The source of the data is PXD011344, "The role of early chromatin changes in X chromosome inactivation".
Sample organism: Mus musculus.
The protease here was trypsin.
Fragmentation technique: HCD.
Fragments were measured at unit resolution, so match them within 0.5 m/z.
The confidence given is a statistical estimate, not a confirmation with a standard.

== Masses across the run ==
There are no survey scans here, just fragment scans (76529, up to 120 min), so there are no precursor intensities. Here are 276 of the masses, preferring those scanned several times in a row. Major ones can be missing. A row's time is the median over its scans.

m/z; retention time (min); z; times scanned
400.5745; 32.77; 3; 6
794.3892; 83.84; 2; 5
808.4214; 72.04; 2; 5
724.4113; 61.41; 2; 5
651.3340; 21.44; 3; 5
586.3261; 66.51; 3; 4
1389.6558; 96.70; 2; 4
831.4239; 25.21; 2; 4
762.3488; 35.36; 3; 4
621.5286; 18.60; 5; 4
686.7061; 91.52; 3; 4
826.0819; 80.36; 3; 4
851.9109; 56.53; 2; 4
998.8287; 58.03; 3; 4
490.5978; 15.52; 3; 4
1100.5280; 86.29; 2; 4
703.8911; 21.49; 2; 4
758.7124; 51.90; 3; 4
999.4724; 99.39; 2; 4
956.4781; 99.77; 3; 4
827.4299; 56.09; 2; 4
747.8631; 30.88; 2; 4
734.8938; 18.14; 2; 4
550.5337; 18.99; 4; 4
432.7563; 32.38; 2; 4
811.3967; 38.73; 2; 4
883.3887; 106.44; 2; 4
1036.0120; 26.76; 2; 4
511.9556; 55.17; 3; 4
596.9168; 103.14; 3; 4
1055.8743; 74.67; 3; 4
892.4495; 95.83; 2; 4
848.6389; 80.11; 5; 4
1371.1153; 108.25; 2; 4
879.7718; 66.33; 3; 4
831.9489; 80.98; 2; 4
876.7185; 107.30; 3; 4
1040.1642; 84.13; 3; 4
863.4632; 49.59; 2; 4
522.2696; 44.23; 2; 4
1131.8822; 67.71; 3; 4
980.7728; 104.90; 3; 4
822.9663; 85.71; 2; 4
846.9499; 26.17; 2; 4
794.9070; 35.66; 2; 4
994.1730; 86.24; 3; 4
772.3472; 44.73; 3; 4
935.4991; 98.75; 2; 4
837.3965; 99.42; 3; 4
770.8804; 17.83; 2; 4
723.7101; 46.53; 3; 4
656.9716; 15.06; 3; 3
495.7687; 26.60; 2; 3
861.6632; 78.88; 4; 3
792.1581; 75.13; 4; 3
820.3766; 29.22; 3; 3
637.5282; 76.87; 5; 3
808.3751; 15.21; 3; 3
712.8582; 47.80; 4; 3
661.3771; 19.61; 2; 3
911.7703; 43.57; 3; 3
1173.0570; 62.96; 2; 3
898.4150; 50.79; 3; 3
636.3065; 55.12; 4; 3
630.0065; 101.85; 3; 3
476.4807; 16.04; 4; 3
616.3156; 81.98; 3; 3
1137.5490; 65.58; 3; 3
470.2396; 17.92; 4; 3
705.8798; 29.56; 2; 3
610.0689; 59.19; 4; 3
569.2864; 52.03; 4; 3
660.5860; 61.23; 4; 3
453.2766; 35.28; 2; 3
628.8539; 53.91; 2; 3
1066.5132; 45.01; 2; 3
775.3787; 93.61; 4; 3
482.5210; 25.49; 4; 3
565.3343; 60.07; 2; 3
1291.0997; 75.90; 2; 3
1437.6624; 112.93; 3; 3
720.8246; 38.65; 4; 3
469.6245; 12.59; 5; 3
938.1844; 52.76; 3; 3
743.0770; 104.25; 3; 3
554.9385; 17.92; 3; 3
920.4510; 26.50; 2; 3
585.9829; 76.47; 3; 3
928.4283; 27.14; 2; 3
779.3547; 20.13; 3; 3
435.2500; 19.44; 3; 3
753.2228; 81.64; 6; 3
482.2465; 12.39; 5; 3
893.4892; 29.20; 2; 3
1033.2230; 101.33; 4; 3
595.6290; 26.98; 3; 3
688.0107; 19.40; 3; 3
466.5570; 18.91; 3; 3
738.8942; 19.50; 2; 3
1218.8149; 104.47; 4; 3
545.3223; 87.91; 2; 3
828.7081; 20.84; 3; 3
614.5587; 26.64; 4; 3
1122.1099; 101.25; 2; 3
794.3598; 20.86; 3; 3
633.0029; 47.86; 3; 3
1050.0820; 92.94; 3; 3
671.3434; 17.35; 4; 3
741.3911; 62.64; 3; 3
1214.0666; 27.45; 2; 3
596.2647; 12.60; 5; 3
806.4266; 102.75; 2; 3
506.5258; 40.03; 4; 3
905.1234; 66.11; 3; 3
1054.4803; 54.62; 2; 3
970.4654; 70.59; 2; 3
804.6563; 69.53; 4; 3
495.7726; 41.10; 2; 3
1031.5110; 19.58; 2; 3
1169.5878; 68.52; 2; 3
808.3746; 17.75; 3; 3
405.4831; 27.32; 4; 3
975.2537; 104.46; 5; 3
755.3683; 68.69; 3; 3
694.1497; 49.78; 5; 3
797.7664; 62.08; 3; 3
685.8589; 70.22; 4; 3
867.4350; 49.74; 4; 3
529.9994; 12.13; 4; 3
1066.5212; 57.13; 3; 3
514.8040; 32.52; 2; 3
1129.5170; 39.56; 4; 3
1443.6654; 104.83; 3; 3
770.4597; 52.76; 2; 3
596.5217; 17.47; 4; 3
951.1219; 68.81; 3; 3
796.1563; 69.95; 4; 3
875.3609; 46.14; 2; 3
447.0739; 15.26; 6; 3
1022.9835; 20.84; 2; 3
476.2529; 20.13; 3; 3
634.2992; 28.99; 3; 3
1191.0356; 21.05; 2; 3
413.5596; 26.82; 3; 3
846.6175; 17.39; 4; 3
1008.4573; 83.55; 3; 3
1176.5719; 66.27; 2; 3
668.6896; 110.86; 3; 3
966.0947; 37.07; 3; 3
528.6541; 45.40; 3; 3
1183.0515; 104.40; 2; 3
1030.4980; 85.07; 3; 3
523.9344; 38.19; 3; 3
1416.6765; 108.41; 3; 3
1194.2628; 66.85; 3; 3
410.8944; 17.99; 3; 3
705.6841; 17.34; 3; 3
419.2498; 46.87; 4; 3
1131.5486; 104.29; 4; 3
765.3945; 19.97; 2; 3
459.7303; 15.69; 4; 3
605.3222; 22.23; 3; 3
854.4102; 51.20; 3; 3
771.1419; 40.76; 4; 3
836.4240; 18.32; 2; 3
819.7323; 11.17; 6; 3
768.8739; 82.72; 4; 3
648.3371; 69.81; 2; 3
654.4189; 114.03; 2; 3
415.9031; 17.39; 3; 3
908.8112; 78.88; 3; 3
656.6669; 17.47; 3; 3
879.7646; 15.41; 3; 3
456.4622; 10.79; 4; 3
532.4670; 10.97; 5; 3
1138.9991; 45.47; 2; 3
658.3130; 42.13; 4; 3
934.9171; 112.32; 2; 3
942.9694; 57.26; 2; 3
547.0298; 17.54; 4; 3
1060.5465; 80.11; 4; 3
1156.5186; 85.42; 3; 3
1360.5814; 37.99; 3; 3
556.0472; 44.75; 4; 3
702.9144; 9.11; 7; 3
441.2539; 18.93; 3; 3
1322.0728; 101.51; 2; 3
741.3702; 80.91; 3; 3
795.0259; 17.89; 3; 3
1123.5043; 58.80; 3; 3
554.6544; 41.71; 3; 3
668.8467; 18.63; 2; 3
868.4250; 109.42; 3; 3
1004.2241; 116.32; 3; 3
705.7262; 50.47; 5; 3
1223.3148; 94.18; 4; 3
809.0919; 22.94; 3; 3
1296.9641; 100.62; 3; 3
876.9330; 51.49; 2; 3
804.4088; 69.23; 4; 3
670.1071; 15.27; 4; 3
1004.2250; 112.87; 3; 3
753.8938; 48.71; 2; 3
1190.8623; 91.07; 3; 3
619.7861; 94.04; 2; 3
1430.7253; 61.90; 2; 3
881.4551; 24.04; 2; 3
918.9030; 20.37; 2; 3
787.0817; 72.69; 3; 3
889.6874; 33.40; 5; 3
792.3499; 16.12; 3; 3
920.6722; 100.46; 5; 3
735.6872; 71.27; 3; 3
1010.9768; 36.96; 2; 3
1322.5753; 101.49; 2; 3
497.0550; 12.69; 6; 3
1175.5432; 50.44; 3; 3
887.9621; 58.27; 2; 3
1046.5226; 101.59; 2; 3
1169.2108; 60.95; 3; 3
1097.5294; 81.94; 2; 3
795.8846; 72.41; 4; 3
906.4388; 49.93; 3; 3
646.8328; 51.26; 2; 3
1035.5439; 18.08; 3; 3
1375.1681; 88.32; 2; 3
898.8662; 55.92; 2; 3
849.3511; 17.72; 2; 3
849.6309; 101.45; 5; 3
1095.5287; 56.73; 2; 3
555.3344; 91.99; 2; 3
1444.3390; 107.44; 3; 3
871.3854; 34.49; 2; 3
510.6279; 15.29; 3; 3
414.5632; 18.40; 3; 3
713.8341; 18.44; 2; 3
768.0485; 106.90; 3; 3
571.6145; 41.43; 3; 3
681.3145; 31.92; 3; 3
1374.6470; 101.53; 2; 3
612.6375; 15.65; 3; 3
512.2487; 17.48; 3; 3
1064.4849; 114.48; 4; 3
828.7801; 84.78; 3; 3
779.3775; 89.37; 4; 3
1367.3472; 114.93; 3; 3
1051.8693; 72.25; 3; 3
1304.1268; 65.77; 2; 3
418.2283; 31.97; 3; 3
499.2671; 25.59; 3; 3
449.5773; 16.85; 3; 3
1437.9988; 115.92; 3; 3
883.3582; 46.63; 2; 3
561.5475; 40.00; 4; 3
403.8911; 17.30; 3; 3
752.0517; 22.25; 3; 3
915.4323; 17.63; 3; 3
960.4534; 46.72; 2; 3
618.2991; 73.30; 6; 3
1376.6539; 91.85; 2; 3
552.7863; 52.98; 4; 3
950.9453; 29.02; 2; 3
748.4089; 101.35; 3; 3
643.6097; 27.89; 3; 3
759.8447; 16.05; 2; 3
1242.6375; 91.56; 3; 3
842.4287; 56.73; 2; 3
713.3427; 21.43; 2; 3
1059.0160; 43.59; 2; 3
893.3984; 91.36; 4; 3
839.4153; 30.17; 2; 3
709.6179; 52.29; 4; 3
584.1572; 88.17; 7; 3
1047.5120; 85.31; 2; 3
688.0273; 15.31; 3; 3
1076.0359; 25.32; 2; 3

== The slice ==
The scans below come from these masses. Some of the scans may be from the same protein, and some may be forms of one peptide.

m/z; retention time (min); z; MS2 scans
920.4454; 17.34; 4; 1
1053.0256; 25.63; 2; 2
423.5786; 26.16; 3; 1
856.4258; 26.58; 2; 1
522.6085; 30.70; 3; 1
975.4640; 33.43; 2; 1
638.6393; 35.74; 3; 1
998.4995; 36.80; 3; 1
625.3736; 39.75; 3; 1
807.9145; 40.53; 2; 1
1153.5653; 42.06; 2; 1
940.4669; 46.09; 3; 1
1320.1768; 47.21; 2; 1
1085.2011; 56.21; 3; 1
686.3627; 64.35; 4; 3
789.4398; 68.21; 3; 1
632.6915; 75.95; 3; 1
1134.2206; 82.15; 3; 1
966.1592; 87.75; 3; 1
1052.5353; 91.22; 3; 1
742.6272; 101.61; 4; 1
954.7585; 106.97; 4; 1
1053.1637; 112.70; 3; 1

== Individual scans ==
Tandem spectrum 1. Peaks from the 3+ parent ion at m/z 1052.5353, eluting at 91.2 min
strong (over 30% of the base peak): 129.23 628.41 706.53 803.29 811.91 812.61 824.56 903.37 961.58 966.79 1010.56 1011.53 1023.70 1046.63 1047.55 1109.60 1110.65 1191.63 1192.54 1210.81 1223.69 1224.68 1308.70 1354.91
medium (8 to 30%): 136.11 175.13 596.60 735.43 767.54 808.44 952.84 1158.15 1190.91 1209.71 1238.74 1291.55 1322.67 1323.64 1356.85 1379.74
Ranked matches:
1. YNREGDLLFTVAKDPIVN[Deamidated]VWYSVNGER (prob. 40%)
2. YNREGDLLFTVAKDPIVNVWYSVNGER as its M+1 isotope (prob. 25%)
3. YNREGDLLFTVAKDPIVNVWYSVN[Deamidated]GER (prob. 25%)
Matched peaks (first sequence): 136.11 (Imm-Y) | 175.13 (y(1)) | 596.60 (b(10)-H2O^2) | 735.43 (b(6)) | 767.54 (y(13)^2) | 811.91 (b(14)^2) | 824.56 (y(7)) | 961.58 (b(8)) | 966.79 (b(17)^2) | 1010.56 (y(8)) | 1011.53 (y(8) iso1) | 1046.63 (p-H2O^3) | 1109.60 (y(9)) | 1191.63 (b(10)-H2O) | 1192.54 (b(10)-H2O iso1) | 1209.71 (b(10)) | 1224.68 (y(10)) | 1291.55 (b(22)^2) | 1308.70 (b(11)) | 1323.64 (y(11)) | 1379.74 (b(12))

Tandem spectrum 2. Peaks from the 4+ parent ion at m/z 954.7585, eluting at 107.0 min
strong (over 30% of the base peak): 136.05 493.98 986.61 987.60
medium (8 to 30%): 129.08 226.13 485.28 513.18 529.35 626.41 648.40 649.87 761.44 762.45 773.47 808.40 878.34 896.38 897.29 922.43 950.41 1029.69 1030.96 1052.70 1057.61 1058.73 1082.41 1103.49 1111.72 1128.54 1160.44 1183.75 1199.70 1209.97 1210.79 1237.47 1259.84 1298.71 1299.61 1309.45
Ranked matches:
1. TAVQLLFGQAGLVVVDTAQIENKEAYAPQISLEGSR (prob. 90%)
Matched peaks: 136.05 (Imm-Y) | 493.98 (y(9)^2) | 529.35 (y(10)^2) | 626.41 (b(6)) | 648.40 (y(6)) | 761.44 (y(7)) | 762.45 (y(7) iso1) | 773.47 (b(7)) | 950.41 (p-H2O^4) | 986.61 (y(9)) | 987.60 (y(9) iso1) | 1029.69 (b(10)) | 1052.70 (y(19)^2) | 1057.61 (y(10)) | 1058.73 (y(10) iso1) | 1103.49 (y(20)^2) | 1160.44 (y(21)^2) | 1199.70 (b(12)) | 1259.84 (y(23)^2) | 1298.71 (b(13) or b(25)^2) | 1309.45 (y(24)^2)

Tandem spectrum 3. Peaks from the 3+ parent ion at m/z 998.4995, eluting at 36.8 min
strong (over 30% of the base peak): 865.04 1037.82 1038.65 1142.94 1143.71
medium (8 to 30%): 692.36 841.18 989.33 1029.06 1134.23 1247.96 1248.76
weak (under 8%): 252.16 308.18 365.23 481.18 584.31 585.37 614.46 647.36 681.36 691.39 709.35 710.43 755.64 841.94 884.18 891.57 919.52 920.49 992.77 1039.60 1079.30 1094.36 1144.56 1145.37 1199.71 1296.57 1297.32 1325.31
Ranked matches:
1. GEGTGPPLPLPPAQ[Deamidated]PGAEGGGDRGAGDRPSPK (prob. 50%)
2. GEGTGPPLPLPPAQPGAEGGGDR[Deamidated]GAGDRPSPK (prob. 10%)
3. GEGTGPPLPLPPAQPGAEGGGDRGAGDRPSPK as its M+1 isotope (prob. 5%)
Matched peaks (first sequence): 481.18 (b(6)-H2O) | 584.31 (y(5)) | 585.37 (y(5) iso1) | 691.39 (b(8)-H2O) | 692.36 (y(22)^3 or b(8)-NH3) | 709.35 (b(8)) | 710.43 (b(8) iso1) | 841.18 (y(18)^2) | 865.04 (y(27)^3) | 919.52 (b(10)) | 989.33 (y(21)^2) | 992.77 (p-H2O^3) | 1029.06 (y(22)-H2O^2) | 1037.82 (y(22)^2) | 1134.23 (y(24)-H2O^2) | 1142.94 (y(24)^2) | 1199.71 (y(25)^2) | 1247.96 (y(26)^2) | 1325.31 (y(28)^2)

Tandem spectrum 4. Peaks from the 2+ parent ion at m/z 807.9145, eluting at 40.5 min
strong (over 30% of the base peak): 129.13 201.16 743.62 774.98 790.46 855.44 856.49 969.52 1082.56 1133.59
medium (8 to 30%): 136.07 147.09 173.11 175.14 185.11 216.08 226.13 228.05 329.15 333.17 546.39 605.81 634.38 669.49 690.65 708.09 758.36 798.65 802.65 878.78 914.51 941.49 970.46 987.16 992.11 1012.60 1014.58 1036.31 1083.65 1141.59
Ranked matches:
1. SLFGQLNPPDADRGK (prob. 99%)
Matched peaks: 129.13 (y(1)-H2O) | 147.09 (y(1)) | 173.11 (a(2)) | 201.16 (b(2)) | 546.39 (y(5)) | 605.81 (y(11)^2) | 634.38 (y(12)^2) | 708.09 (y(13)^2) | 758.36 (y(7)) | 855.44 (y(8)) | 856.49 (y(8) iso1) | 969.52 (y(9)) | 970.46 (y(9) iso1) | 1082.56 (y(10)) | 1083.65 (y(10) iso1)

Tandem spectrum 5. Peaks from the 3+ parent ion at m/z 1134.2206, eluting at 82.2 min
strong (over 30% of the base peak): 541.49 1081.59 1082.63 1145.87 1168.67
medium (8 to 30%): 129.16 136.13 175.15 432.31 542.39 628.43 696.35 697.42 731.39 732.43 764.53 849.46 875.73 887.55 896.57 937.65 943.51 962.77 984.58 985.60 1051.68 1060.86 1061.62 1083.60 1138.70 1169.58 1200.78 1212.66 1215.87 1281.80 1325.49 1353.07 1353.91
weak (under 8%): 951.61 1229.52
Ranked matches:
1. YSDGGTDPALTRPEMPTLESLSPPGVPSDGISR as its M+1 isotope (prob. 90%)
Matched peaks: 136.13 (Imm-Y) | 175.15 (y(1)) | 432.31 (y(4)) | 541.49 (y(11)^2) | 696.35 (b(7)) | 697.42 (b(7) iso1) | 731.39 (y(7)) | 732.43 (y(7) iso1) | 887.55 (y(9)) | 984.58 (y(10)) | 985.60 (y(10) iso1) | 1081.59 (y(11)) | 1082.63 (y(11) iso1) | 1168.67 (y(12)) | 1169.58 (y(12) iso1) | 1281.80 (y(13)) | 1353.07 (y(26)^2)

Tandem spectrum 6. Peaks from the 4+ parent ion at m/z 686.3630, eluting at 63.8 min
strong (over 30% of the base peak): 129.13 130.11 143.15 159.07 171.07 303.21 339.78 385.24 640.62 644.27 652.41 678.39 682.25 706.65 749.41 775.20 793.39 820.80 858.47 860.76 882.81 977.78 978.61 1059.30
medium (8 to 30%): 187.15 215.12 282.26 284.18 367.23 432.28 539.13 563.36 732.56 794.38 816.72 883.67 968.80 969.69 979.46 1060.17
Ranked matches: no reliable match

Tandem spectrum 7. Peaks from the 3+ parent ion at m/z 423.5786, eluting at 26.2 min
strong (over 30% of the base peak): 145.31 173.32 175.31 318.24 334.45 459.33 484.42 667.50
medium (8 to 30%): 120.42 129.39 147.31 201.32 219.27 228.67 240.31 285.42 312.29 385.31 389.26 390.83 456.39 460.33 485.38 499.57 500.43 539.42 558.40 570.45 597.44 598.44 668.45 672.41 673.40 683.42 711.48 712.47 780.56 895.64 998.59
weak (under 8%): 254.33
Ranked matches:
1. IRDVINVFHR (prob. 99%)
Matched peaks: 175.31 (y(1)) | 312.29 (y(2)) | 385.31 (b(3)) | 456.39 (a(4)) | 459.33 (y(3)) | 460.33 (y(3) iso1) | 484.42 (b(4)) | 485.38 (b(4) iso1) | 558.40 (y(4)) | 597.44 (b(5)) | 672.41 (y(5)) | 673.40 (y(5) iso1) | 711.48 (b(6))

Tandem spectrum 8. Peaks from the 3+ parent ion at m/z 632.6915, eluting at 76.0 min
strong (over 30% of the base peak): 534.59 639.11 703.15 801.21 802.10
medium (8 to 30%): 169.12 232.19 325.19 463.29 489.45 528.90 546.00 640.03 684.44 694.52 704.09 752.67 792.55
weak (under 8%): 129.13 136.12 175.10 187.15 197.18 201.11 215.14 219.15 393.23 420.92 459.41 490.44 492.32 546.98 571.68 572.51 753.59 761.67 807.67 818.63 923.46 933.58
Ranked matches:
1. [Gln->pyro-Glu]-QALPVQWLHRPLLEGR (prob. 99%)
Matched peaks: 175.10 (y(1)) | 215.14 (y(2)-NH3) | 232.19 (y(2)) | 393.23 (b(4)) | 463.29 (y(11)-H2O^3 or y(11)-NH3^3) | 489.45 (y(8)^2) | 492.32 (b(5)) | 528.90 (b(9)^2) | 534.59 (y(13)^3) | 546.00 (y(9)^2) | 639.11 (y(10)^2) | 684.44 (y(6)) | 703.15 (y(11)^2) | 752.67 (y(12)^2) | 801.21 (y(13)^2)

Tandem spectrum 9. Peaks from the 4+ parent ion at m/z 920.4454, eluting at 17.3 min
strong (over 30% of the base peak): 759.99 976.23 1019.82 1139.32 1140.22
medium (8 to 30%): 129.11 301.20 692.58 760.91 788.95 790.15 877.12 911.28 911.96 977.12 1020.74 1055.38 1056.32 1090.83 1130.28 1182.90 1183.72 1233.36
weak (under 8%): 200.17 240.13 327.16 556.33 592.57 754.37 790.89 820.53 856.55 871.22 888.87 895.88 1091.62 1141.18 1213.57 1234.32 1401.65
Ranked matches:
1. AKPAAQSEEETATSPAASPTPQSAERSPSQEPSAPGK as its M+1 isotope (prob. 40%)
Matched peaks: 129.11 (y(1)-H2O) | 200.17 (b(2)) | 301.20 (y(3)) | 556.33 (y(6)) | 692.58 (b(14)-H2O^2) | 759.99 (y(23)^3) | 788.95 (y(24)^3) | 877.12 (y(17)^2) | 976.23 (y(19)^2) | 1019.82 (y(20)^2) | 1055.38 (y(21)^2) | 1090.83 (y(22)^2) | 1130.28 (y(23)-H2O^2) | 1139.32 (y(23)^2) | 1182.90 (y(24)^2) | 1213.57 (b(12)) | 1233.36 (y(25)^2) | 1401.65 (b(14))

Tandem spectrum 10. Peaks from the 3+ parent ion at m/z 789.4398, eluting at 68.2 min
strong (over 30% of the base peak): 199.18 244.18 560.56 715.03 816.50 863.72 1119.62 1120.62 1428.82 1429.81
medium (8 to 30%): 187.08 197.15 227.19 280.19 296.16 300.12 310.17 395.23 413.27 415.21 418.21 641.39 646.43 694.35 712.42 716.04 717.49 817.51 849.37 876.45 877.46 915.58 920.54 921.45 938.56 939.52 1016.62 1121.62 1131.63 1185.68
Ranked matches:
1. LIGELDPTVPVIPNNSIHNVPK (prob. 90%)
Matched peaks: 199.18 (a(2)) | 227.19 (b(2)) | 244.18 (y(2)) | 395.23 (b(4)-H2O) | 413.27 (b(4)) | 560.56 (y(10)^2) | 641.39 (b(6)) | 715.03 (y(13)^2) | 863.72 (y(16)^2) | 920.54 (b(9)-H2O) | 938.56 (b(9)) | 939.52 (b(9) iso1) | 1119.62 (y(10)) | 1120.62 (y(10) iso1) | 1428.82 (y(13)) | 1429.81 (y(13) iso1)

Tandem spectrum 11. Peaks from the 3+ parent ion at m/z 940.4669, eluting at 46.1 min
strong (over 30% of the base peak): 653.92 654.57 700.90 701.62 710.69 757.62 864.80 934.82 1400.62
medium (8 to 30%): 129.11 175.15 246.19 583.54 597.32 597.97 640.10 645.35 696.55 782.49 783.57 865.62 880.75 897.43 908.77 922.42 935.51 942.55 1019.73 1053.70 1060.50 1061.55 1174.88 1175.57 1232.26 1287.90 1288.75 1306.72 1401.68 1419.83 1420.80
Ranked matches:
1. LDKDEIRHWILPQDYDHAQAEAR (prob. 99%)
Matched peaks: 175.15 (y(1)) | 246.19 (y(2)) | 597.32 (b(9)^2) | 645.35 (y(6)) | 653.92 (b(10)^2) | 700.90 (y(12)^2) | 710.69 (b(11)^2) | 757.62 (y(13)^2) | 782.49 (y(7)) | 864.80 (y(21)^3) | 880.75 (b(14)^2) | 897.43 (y(8)) | 934.82 (p-H2O^3) | 1019.73 (b(16)^2) | 1053.70 (y(17)^2) | 1060.50 (y(9)) | 1061.55 (y(9) iso1) | 1174.88 (y(19)^2) | 1175.57 (y(10)) | 1232.26 (y(20)^2) | 1287.90 (b(21)^2) | 1306.72 (b(10)) | 1400.62 (y(12)) | 1401.68 (y(12) iso1) | 1419.83 (b(11)) | 1420.80 (b(11) iso1)

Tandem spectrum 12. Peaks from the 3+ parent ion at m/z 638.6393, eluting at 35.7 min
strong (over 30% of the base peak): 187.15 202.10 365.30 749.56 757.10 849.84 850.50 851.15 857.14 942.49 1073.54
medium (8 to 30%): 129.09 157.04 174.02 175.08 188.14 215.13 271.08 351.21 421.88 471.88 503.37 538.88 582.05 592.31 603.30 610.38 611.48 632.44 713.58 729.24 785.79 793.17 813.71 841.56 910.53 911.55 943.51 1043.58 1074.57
Ranked matches:
1. NSSLSGMGHTPELEEAVR (prob. 99%)
Matched peaks: 157.04 (y(1)-H2O) | 174.02 (a(2)) | 202.10 (b(2)) | 271.08 (b(3)-H2O) | 471.88 (y(8)^2) | 603.30 (y(5)) | 610.38 (y(11)-H2O^2) | 713.58 (y(13)^2) | 757.10 (y(14)^2) | 785.79 (b(15)^2) | 813.71 (y(15)^2) | 857.14 (y(16)^2) | 942.49 (y(8)) | 943.51 (y(8) iso1) | 1043.58 (y(9))

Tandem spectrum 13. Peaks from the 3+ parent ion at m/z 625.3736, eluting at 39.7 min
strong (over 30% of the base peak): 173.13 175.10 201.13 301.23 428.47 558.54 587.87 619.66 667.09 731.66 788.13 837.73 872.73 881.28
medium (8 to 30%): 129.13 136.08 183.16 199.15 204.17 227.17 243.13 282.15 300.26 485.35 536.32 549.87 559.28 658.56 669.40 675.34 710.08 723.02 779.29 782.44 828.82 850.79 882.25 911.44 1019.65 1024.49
Ranked matches:
1. ISVLEALRHPIQVSRR (prob. 99%)
Matched peaks: 173.13 (a(2)) | 175.10 (y(1)) | 183.16 (b(2)-H2O) | 201.13 (b(2)) | 282.15 (b(3)-H2O) | 300.26 (b(3)) | 428.47 (y(7)^2) | 549.87 (b(10)-H2O^2) | 559.28 (b(10)^2) | 587.87 (y(15)^3) | 619.66 (p-H2O^3) | 667.09 (y(11)^2) | 731.66 (y(12)^2) | 788.13 (y(13)^2) | 837.73 (y(14)^2) | 850.79 (b(15)^2) | 881.28 (y(15)^2) | 1019.65 (b(9))

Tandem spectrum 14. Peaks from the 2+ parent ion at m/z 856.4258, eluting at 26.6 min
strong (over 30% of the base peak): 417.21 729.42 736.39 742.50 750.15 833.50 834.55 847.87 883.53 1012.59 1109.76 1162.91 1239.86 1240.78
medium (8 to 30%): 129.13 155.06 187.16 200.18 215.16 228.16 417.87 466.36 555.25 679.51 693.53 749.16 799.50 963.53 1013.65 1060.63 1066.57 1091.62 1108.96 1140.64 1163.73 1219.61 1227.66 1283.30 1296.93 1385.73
Ranked matches: none found

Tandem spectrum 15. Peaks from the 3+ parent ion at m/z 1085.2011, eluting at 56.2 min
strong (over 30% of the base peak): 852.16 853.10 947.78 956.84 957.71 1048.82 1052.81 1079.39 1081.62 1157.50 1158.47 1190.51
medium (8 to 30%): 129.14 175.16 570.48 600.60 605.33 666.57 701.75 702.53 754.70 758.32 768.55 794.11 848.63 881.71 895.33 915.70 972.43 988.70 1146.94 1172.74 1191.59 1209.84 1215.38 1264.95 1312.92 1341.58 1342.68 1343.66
Ranked matches:
1. HSSGEQETSTLPSPPLLTTVEDVNQDNKTK as its M+1 isotope (prob. 35%)
2. HSSGEQETSTLPSPPLLTTVEDVNQ[Deamidated]DNKTK (prob. 15%)
3. HSSGEQETSTLPSPPLLTTVEDVN[Deamidated]QDNKTK (prob. 5%)
Matched peaks (first sequence): 129.14 (y(1)-H2O) | 605.33 (y(5)) | 768.55 (b(15)^2) | 881.71 (b(17)^2) | 956.84 (y(17)^2) | 1048.82 (y(19)^2) | 1157.50 (b(11)) | 1190.51 (y(10)) | 1191.59 (y(10) iso1) | 1341.58 (b(13)) | 1342.68 (b(13) iso1)

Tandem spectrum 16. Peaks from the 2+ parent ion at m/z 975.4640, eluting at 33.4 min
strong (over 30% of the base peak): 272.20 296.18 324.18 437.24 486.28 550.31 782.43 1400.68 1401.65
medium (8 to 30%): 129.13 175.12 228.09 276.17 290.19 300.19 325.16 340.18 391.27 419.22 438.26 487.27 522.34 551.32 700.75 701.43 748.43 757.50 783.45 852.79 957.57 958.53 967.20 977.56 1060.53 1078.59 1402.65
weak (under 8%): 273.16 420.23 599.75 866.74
Relative to scan 11, this peptide measures about 869.47 Da lighter. The peaks in common include that scan's y(1), y(7), y(9), y(12) and y(12)^2. Shifted by that mass: that scan's b(10) to 437.24 (b(3) here), b(11) to 550.31 (b(4) here).
Ranked matches:
1. HWILPQDYDHAQAEAR (prob. 90%)
Matched peaks: 175.12 (y(1)) | 228.09 (y(2)-H2O) | 296.18 (a(2)) | 324.18 (b(2)) | 419.22 (b(3)-H2O) | 437.24 (b(3)) | 438.26 (b(3) iso1) | 522.34 (a(4)) | 550.31 (b(4)) | 551.32 (b(4) iso1) | 700.75 (y(12)^2) | 748.43 (y(13)-H2O^2) | 757.50 (b(6)-H2O or y(13)^2) | 782.43 (y(7)) | 783.45 (y(7) iso1) | 1060.53 (y(9)) | 1400.68 (y(12)) | 1401.65 (y(12) iso1)

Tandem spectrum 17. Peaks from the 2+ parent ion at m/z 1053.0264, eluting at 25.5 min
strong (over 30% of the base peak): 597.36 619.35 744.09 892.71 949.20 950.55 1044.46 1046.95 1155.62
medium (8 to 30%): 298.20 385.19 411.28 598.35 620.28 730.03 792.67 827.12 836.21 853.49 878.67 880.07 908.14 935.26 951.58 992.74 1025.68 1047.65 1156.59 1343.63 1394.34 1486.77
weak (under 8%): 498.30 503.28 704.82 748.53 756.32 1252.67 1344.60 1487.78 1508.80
Ranked matches:
1. VERPDSQTNKPPHPSLLSC (prob. 99%)
Matched peaks: 385.19 (b(3)) | 597.36 (b(5)) | 598.35 (b(5) iso1) | 619.35 (y(6)) | 620.28 (y(6) iso1) | 744.09 (b(13)^2) | 756.32 (y(7)) | 792.67 (b(14)^2) | 827.12 (b(15)-H2O^2) | 836.21 (b(15)^2) | 853.49 (y(8)) | 892.71 (b(16)^2) | 949.20 (b(17)^2) | 950.55 (y(9)) | 951.58 (y(9) iso1) | 992.74 (b(18)^2) | 1044.46 (p-H2O^2) | 1155.62 (b(10)) | 1156.59 (b(10) iso1) | 1252.67 (b(11)) | 1486.77 (b(13)) | 1487.78 (b(13) iso1) | 1508.80 (y(14))

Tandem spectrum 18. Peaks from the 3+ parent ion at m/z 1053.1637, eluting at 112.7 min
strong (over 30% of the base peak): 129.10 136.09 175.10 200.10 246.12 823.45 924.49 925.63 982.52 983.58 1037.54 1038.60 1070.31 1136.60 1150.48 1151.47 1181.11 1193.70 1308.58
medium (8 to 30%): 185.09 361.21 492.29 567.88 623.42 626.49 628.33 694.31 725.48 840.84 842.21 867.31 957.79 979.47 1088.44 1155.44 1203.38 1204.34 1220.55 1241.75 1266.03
Ranked matches:
1. EIAQLAVAWQAMAYSSEDGVLTEAMMDAR (prob. 99%)
Matched peaks: 136.09 (Imm-Y) | 175.10 (y(1)) | 246.12 (y(2)) | 361.21 (y(3)) | 492.29 (y(4)) | 623.42 (y(5)) | 626.49 (b(6)) | 694.31 (y(6)) | 725.48 (b(7)) | 823.45 (y(7)) | 924.49 (y(8)) | 982.52 (b(9)) | 1037.54 (y(9)) | 1038.60 (y(9) iso1) | 1088.44 (y(20)^2) | 1136.60 (y(10)) | 1193.70 (y(11)) | 1308.58 (y(12))

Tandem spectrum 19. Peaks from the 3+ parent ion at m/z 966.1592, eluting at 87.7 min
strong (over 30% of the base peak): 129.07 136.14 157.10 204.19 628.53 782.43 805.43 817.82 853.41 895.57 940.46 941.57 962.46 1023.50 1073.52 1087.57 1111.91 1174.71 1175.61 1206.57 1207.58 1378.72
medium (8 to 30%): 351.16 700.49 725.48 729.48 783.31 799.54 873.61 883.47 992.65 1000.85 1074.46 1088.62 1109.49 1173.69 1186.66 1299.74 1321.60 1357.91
Ranked matches:
1. KIESSALGSLSSGSLTGFSFSAGSSSLFGK (prob. 90%)
Matched peaks: 129.07 (y(1)-H2O) | 204.19 (y(2)) | 351.16 (y(3)) | 700.49 (b(15)-H2O^2) | 725.48 (y(7)) | 729.48 (b(7)) | 782.43 (y(8)) | 783.31 (y(8) iso1) | 853.41 (y(9)) | 873.61 (b(9)) | 940.46 (y(10)) | 1073.52 (b(11)) | 1074.46 (b(11) iso1) | 1087.57 (y(11)) | 1088.62 (y(11) iso1) | 1173.69 (b(25)^2) | 1174.71 (y(12)) | 1175.61 (y(12) iso1) | 1321.60 (y(13)) | 1378.72 (y(14))

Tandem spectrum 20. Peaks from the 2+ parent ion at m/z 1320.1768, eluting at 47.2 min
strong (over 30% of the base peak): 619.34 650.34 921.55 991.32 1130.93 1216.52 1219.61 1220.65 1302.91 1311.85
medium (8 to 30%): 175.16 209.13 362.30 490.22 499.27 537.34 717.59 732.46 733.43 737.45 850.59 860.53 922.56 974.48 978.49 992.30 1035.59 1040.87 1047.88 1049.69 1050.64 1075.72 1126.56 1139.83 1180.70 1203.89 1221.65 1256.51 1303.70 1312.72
Ranked matches:
1. HAKEALSLAQMQEQTLQLEQQSK (prob. 99%)
Matched peaks: 209.13 (b(2)) | 362.30 (y(3)) | 490.22 (y(4)) | 537.34 (b(5)) | 619.34 (y(5)) | 650.34 (b(6)) | 732.46 (y(6)) | 737.45 (b(7)) | 850.59 (b(8)) | 860.53 (y(7)) | 921.55 (b(9)) | 922.56 (b(9) iso1) | 1049.69 (b(10)) | 1075.72 (b(19)^2) | 1139.83 (b(20)^2) | 1180.70 (b(11)) | 1203.89 (b(21)^2) | 1216.52 (y(21)^2)

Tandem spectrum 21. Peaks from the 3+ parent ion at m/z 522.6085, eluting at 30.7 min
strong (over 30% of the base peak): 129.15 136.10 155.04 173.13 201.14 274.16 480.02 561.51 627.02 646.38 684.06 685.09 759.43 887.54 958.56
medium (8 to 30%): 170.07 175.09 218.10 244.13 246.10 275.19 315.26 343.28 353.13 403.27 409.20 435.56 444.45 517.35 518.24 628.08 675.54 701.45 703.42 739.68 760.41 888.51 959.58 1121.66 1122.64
Ranked matches:
1. [Acetyl]-HYTEWKFSGLKK (prob. 60%)
Matched peaks: 129.15 (y(1)-H2O) | 136.10 (Imm-Y) | 315.26 (a(2)) | 343.28 (b(2)) | 435.56 (b(6)-H2O^2) | 444.45 (b(6)^2 or b(3)) | 561.51 (b(8)^2) | 646.38 (b(10)^2) | 701.45 (b(11)-H2O^2) | 759.43 (b(5)) | 760.41 (b(5) iso1) | 887.54 (b(6)) | 888.51 (b(6) iso1) | 1121.66 (b(8))

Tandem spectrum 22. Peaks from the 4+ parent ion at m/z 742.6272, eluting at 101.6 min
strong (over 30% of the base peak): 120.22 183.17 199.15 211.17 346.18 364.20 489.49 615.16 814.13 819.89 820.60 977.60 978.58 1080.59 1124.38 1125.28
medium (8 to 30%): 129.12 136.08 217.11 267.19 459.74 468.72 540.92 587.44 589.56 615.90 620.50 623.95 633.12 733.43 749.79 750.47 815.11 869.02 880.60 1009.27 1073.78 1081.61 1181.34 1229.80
Ranked matches:
1. ESFFPLTEGSLHTIQSLCPFLSKEEK (prob. 99%)
Matched peaks: 120.22 (Imm-F) | 129.12 (y(1)-H2O) | 199.15 (b(2)-H2O) | 217.11 (b(2)) | 267.19 (y(4)^2) | 346.18 (b(3)-H2O) | 364.20 (b(3)) | 489.49 (y(8)^2) | 540.92 (y(9)^2) | 587.44 (y(15)^3) | 620.50 (y(5)) | 733.43 (y(6)) | 749.79 (y(20)^3) | 819.89 (y(22)^3) | 869.02 (y(23)^3) | 880.60 (y(7) or y(15)^2) | 977.60 (y(8)) | 978.58 (y(8) iso1) | 1009.27 (y(18)^2) | 1073.78 (y(19)^2) | 1080.59 (y(9)) | 1081.61 (y(9) iso1) | 1124.38 (y(20)^2)

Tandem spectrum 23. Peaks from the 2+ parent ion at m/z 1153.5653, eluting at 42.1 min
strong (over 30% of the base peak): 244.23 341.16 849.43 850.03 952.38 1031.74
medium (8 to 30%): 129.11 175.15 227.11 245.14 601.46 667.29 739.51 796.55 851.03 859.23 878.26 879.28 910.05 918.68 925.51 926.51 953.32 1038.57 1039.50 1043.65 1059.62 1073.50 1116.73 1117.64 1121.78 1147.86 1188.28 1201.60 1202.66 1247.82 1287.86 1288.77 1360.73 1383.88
Ranked matches:
1. LMPENPTYGETAIEVSSKDPK (prob. 90%)
Matched peaks: 129.11 (y(1)-H2O) | 227.11 (b(2)-H2O or y(2)-NH3) | 244.23 (y(2)) | 341.16 (y(3)-H2O) | 918.68 (y(17)^2) | 1031.74 (y(19)^2) | 1073.50 (y(10)) | 1360.73 (y(13))

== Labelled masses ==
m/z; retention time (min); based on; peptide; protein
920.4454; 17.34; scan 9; AKPAAQSEEETATSPAASPTPQSAERSPSQEPSAPGK as its M+1 isotope (only a guess); Eif3b, if the peptide is right
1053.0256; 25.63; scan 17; VERPDSQTNKPPHPSLLSC; Atad3a
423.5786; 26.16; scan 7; IRDVINVFHR; Ccnl2
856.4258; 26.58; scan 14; unlabelled; -
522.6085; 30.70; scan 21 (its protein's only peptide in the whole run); [Acetyl]-HYTEWKFSGLKK (uncertain); Rpgrip1, if the peptide is right (rests on one peptide)
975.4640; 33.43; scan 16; HWILPQDYDHAQAEAR; Rcn1
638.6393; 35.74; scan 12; NSSLSGMGHTPELEEAVR; Garre1
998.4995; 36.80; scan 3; GEGTGPPLPLPPAQ[Deamidated]PGAEGGGDRGAGDRPSPK (uncertain); Atad3a, if the peptide is right
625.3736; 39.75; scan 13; ISVLEALRHPIQVSRR; Atad3a
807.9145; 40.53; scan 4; SLFGQLNPPDADRGK; Aatf
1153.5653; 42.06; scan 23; LMPENPTYGETAIEVSSKDPK; Ltn1
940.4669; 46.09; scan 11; LDKDEIRHWILPQDYDHAQAEAR; Rcn1
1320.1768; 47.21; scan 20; HAKEALSLAQMQEQTLQLEQQSK; Atad3a
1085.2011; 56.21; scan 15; HSSGEQETSTLPSPPLLTTVEDVNQDNKTK as its M+1 isotope (only a guess); Garre1, if the peptide is right
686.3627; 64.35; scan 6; unlabelled; -
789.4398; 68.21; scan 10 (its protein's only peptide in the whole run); LIGELDPTVPVIPNNSIHNVPK; Rmi1 (rests on one peptide)
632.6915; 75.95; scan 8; [Gln->pyro-Glu]-QALPVQWLHRPLLEGR; Ltn1
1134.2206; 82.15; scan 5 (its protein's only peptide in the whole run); YSDGGTDPALTRPEMPTLESLSPPGVPSDGISR as its M+1 isotope; Nuak1 (rests on one peptide)
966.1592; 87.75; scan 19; KIESSALGSLSSGSLTGFSFSAGSSSLFGK; Nup50
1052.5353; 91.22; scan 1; YNREGDLLFTVAKDPIVN[Deamidated]VWYSVNGER (modification uncertain); Eif3i
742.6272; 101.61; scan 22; ESFFPLTEGSLHTIQSLCPFLSKEEK; Ltn1
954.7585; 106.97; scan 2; TAVQLLFGQAGLVVVDTAQIENKEAYAPQISLEGSR; Garre1
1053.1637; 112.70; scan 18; EIAQLAVAWQAMAYSSEDGVLTEAMMDAR; Atad3a

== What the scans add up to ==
- Scans 2 and 12: 2 peptides of Granule associated Rac and RHOG effector 1 (Garre1, Q8C5X1). These scans cover residues 207-224 and 406-441 of its 1059 residues. Scan 15 may belong here too.
- Scans 8, 22 and 23: 3 peptides of E3 ubiquitin-protein ligase listerin (Ltn1, Q6A009). These scans cover residues 958-973, 1113-1138 and 1520-1540 of its 1767 residues.
- Scans 11 and 16: 2 peptides of Reticulocalbin-1 (Rcn1, Q05186). These scans cover residues 258-280 of its 325 residues.
- Scans 13, 17, 18 and 20: 4 peptides of ATPase family AAA domain-containing protein 3A (Atad3a, Q925I1). These scans cover residues 69-91, 290-305, 528-556 and 573-591 of its 591 residues. Scan 3 may belong here too.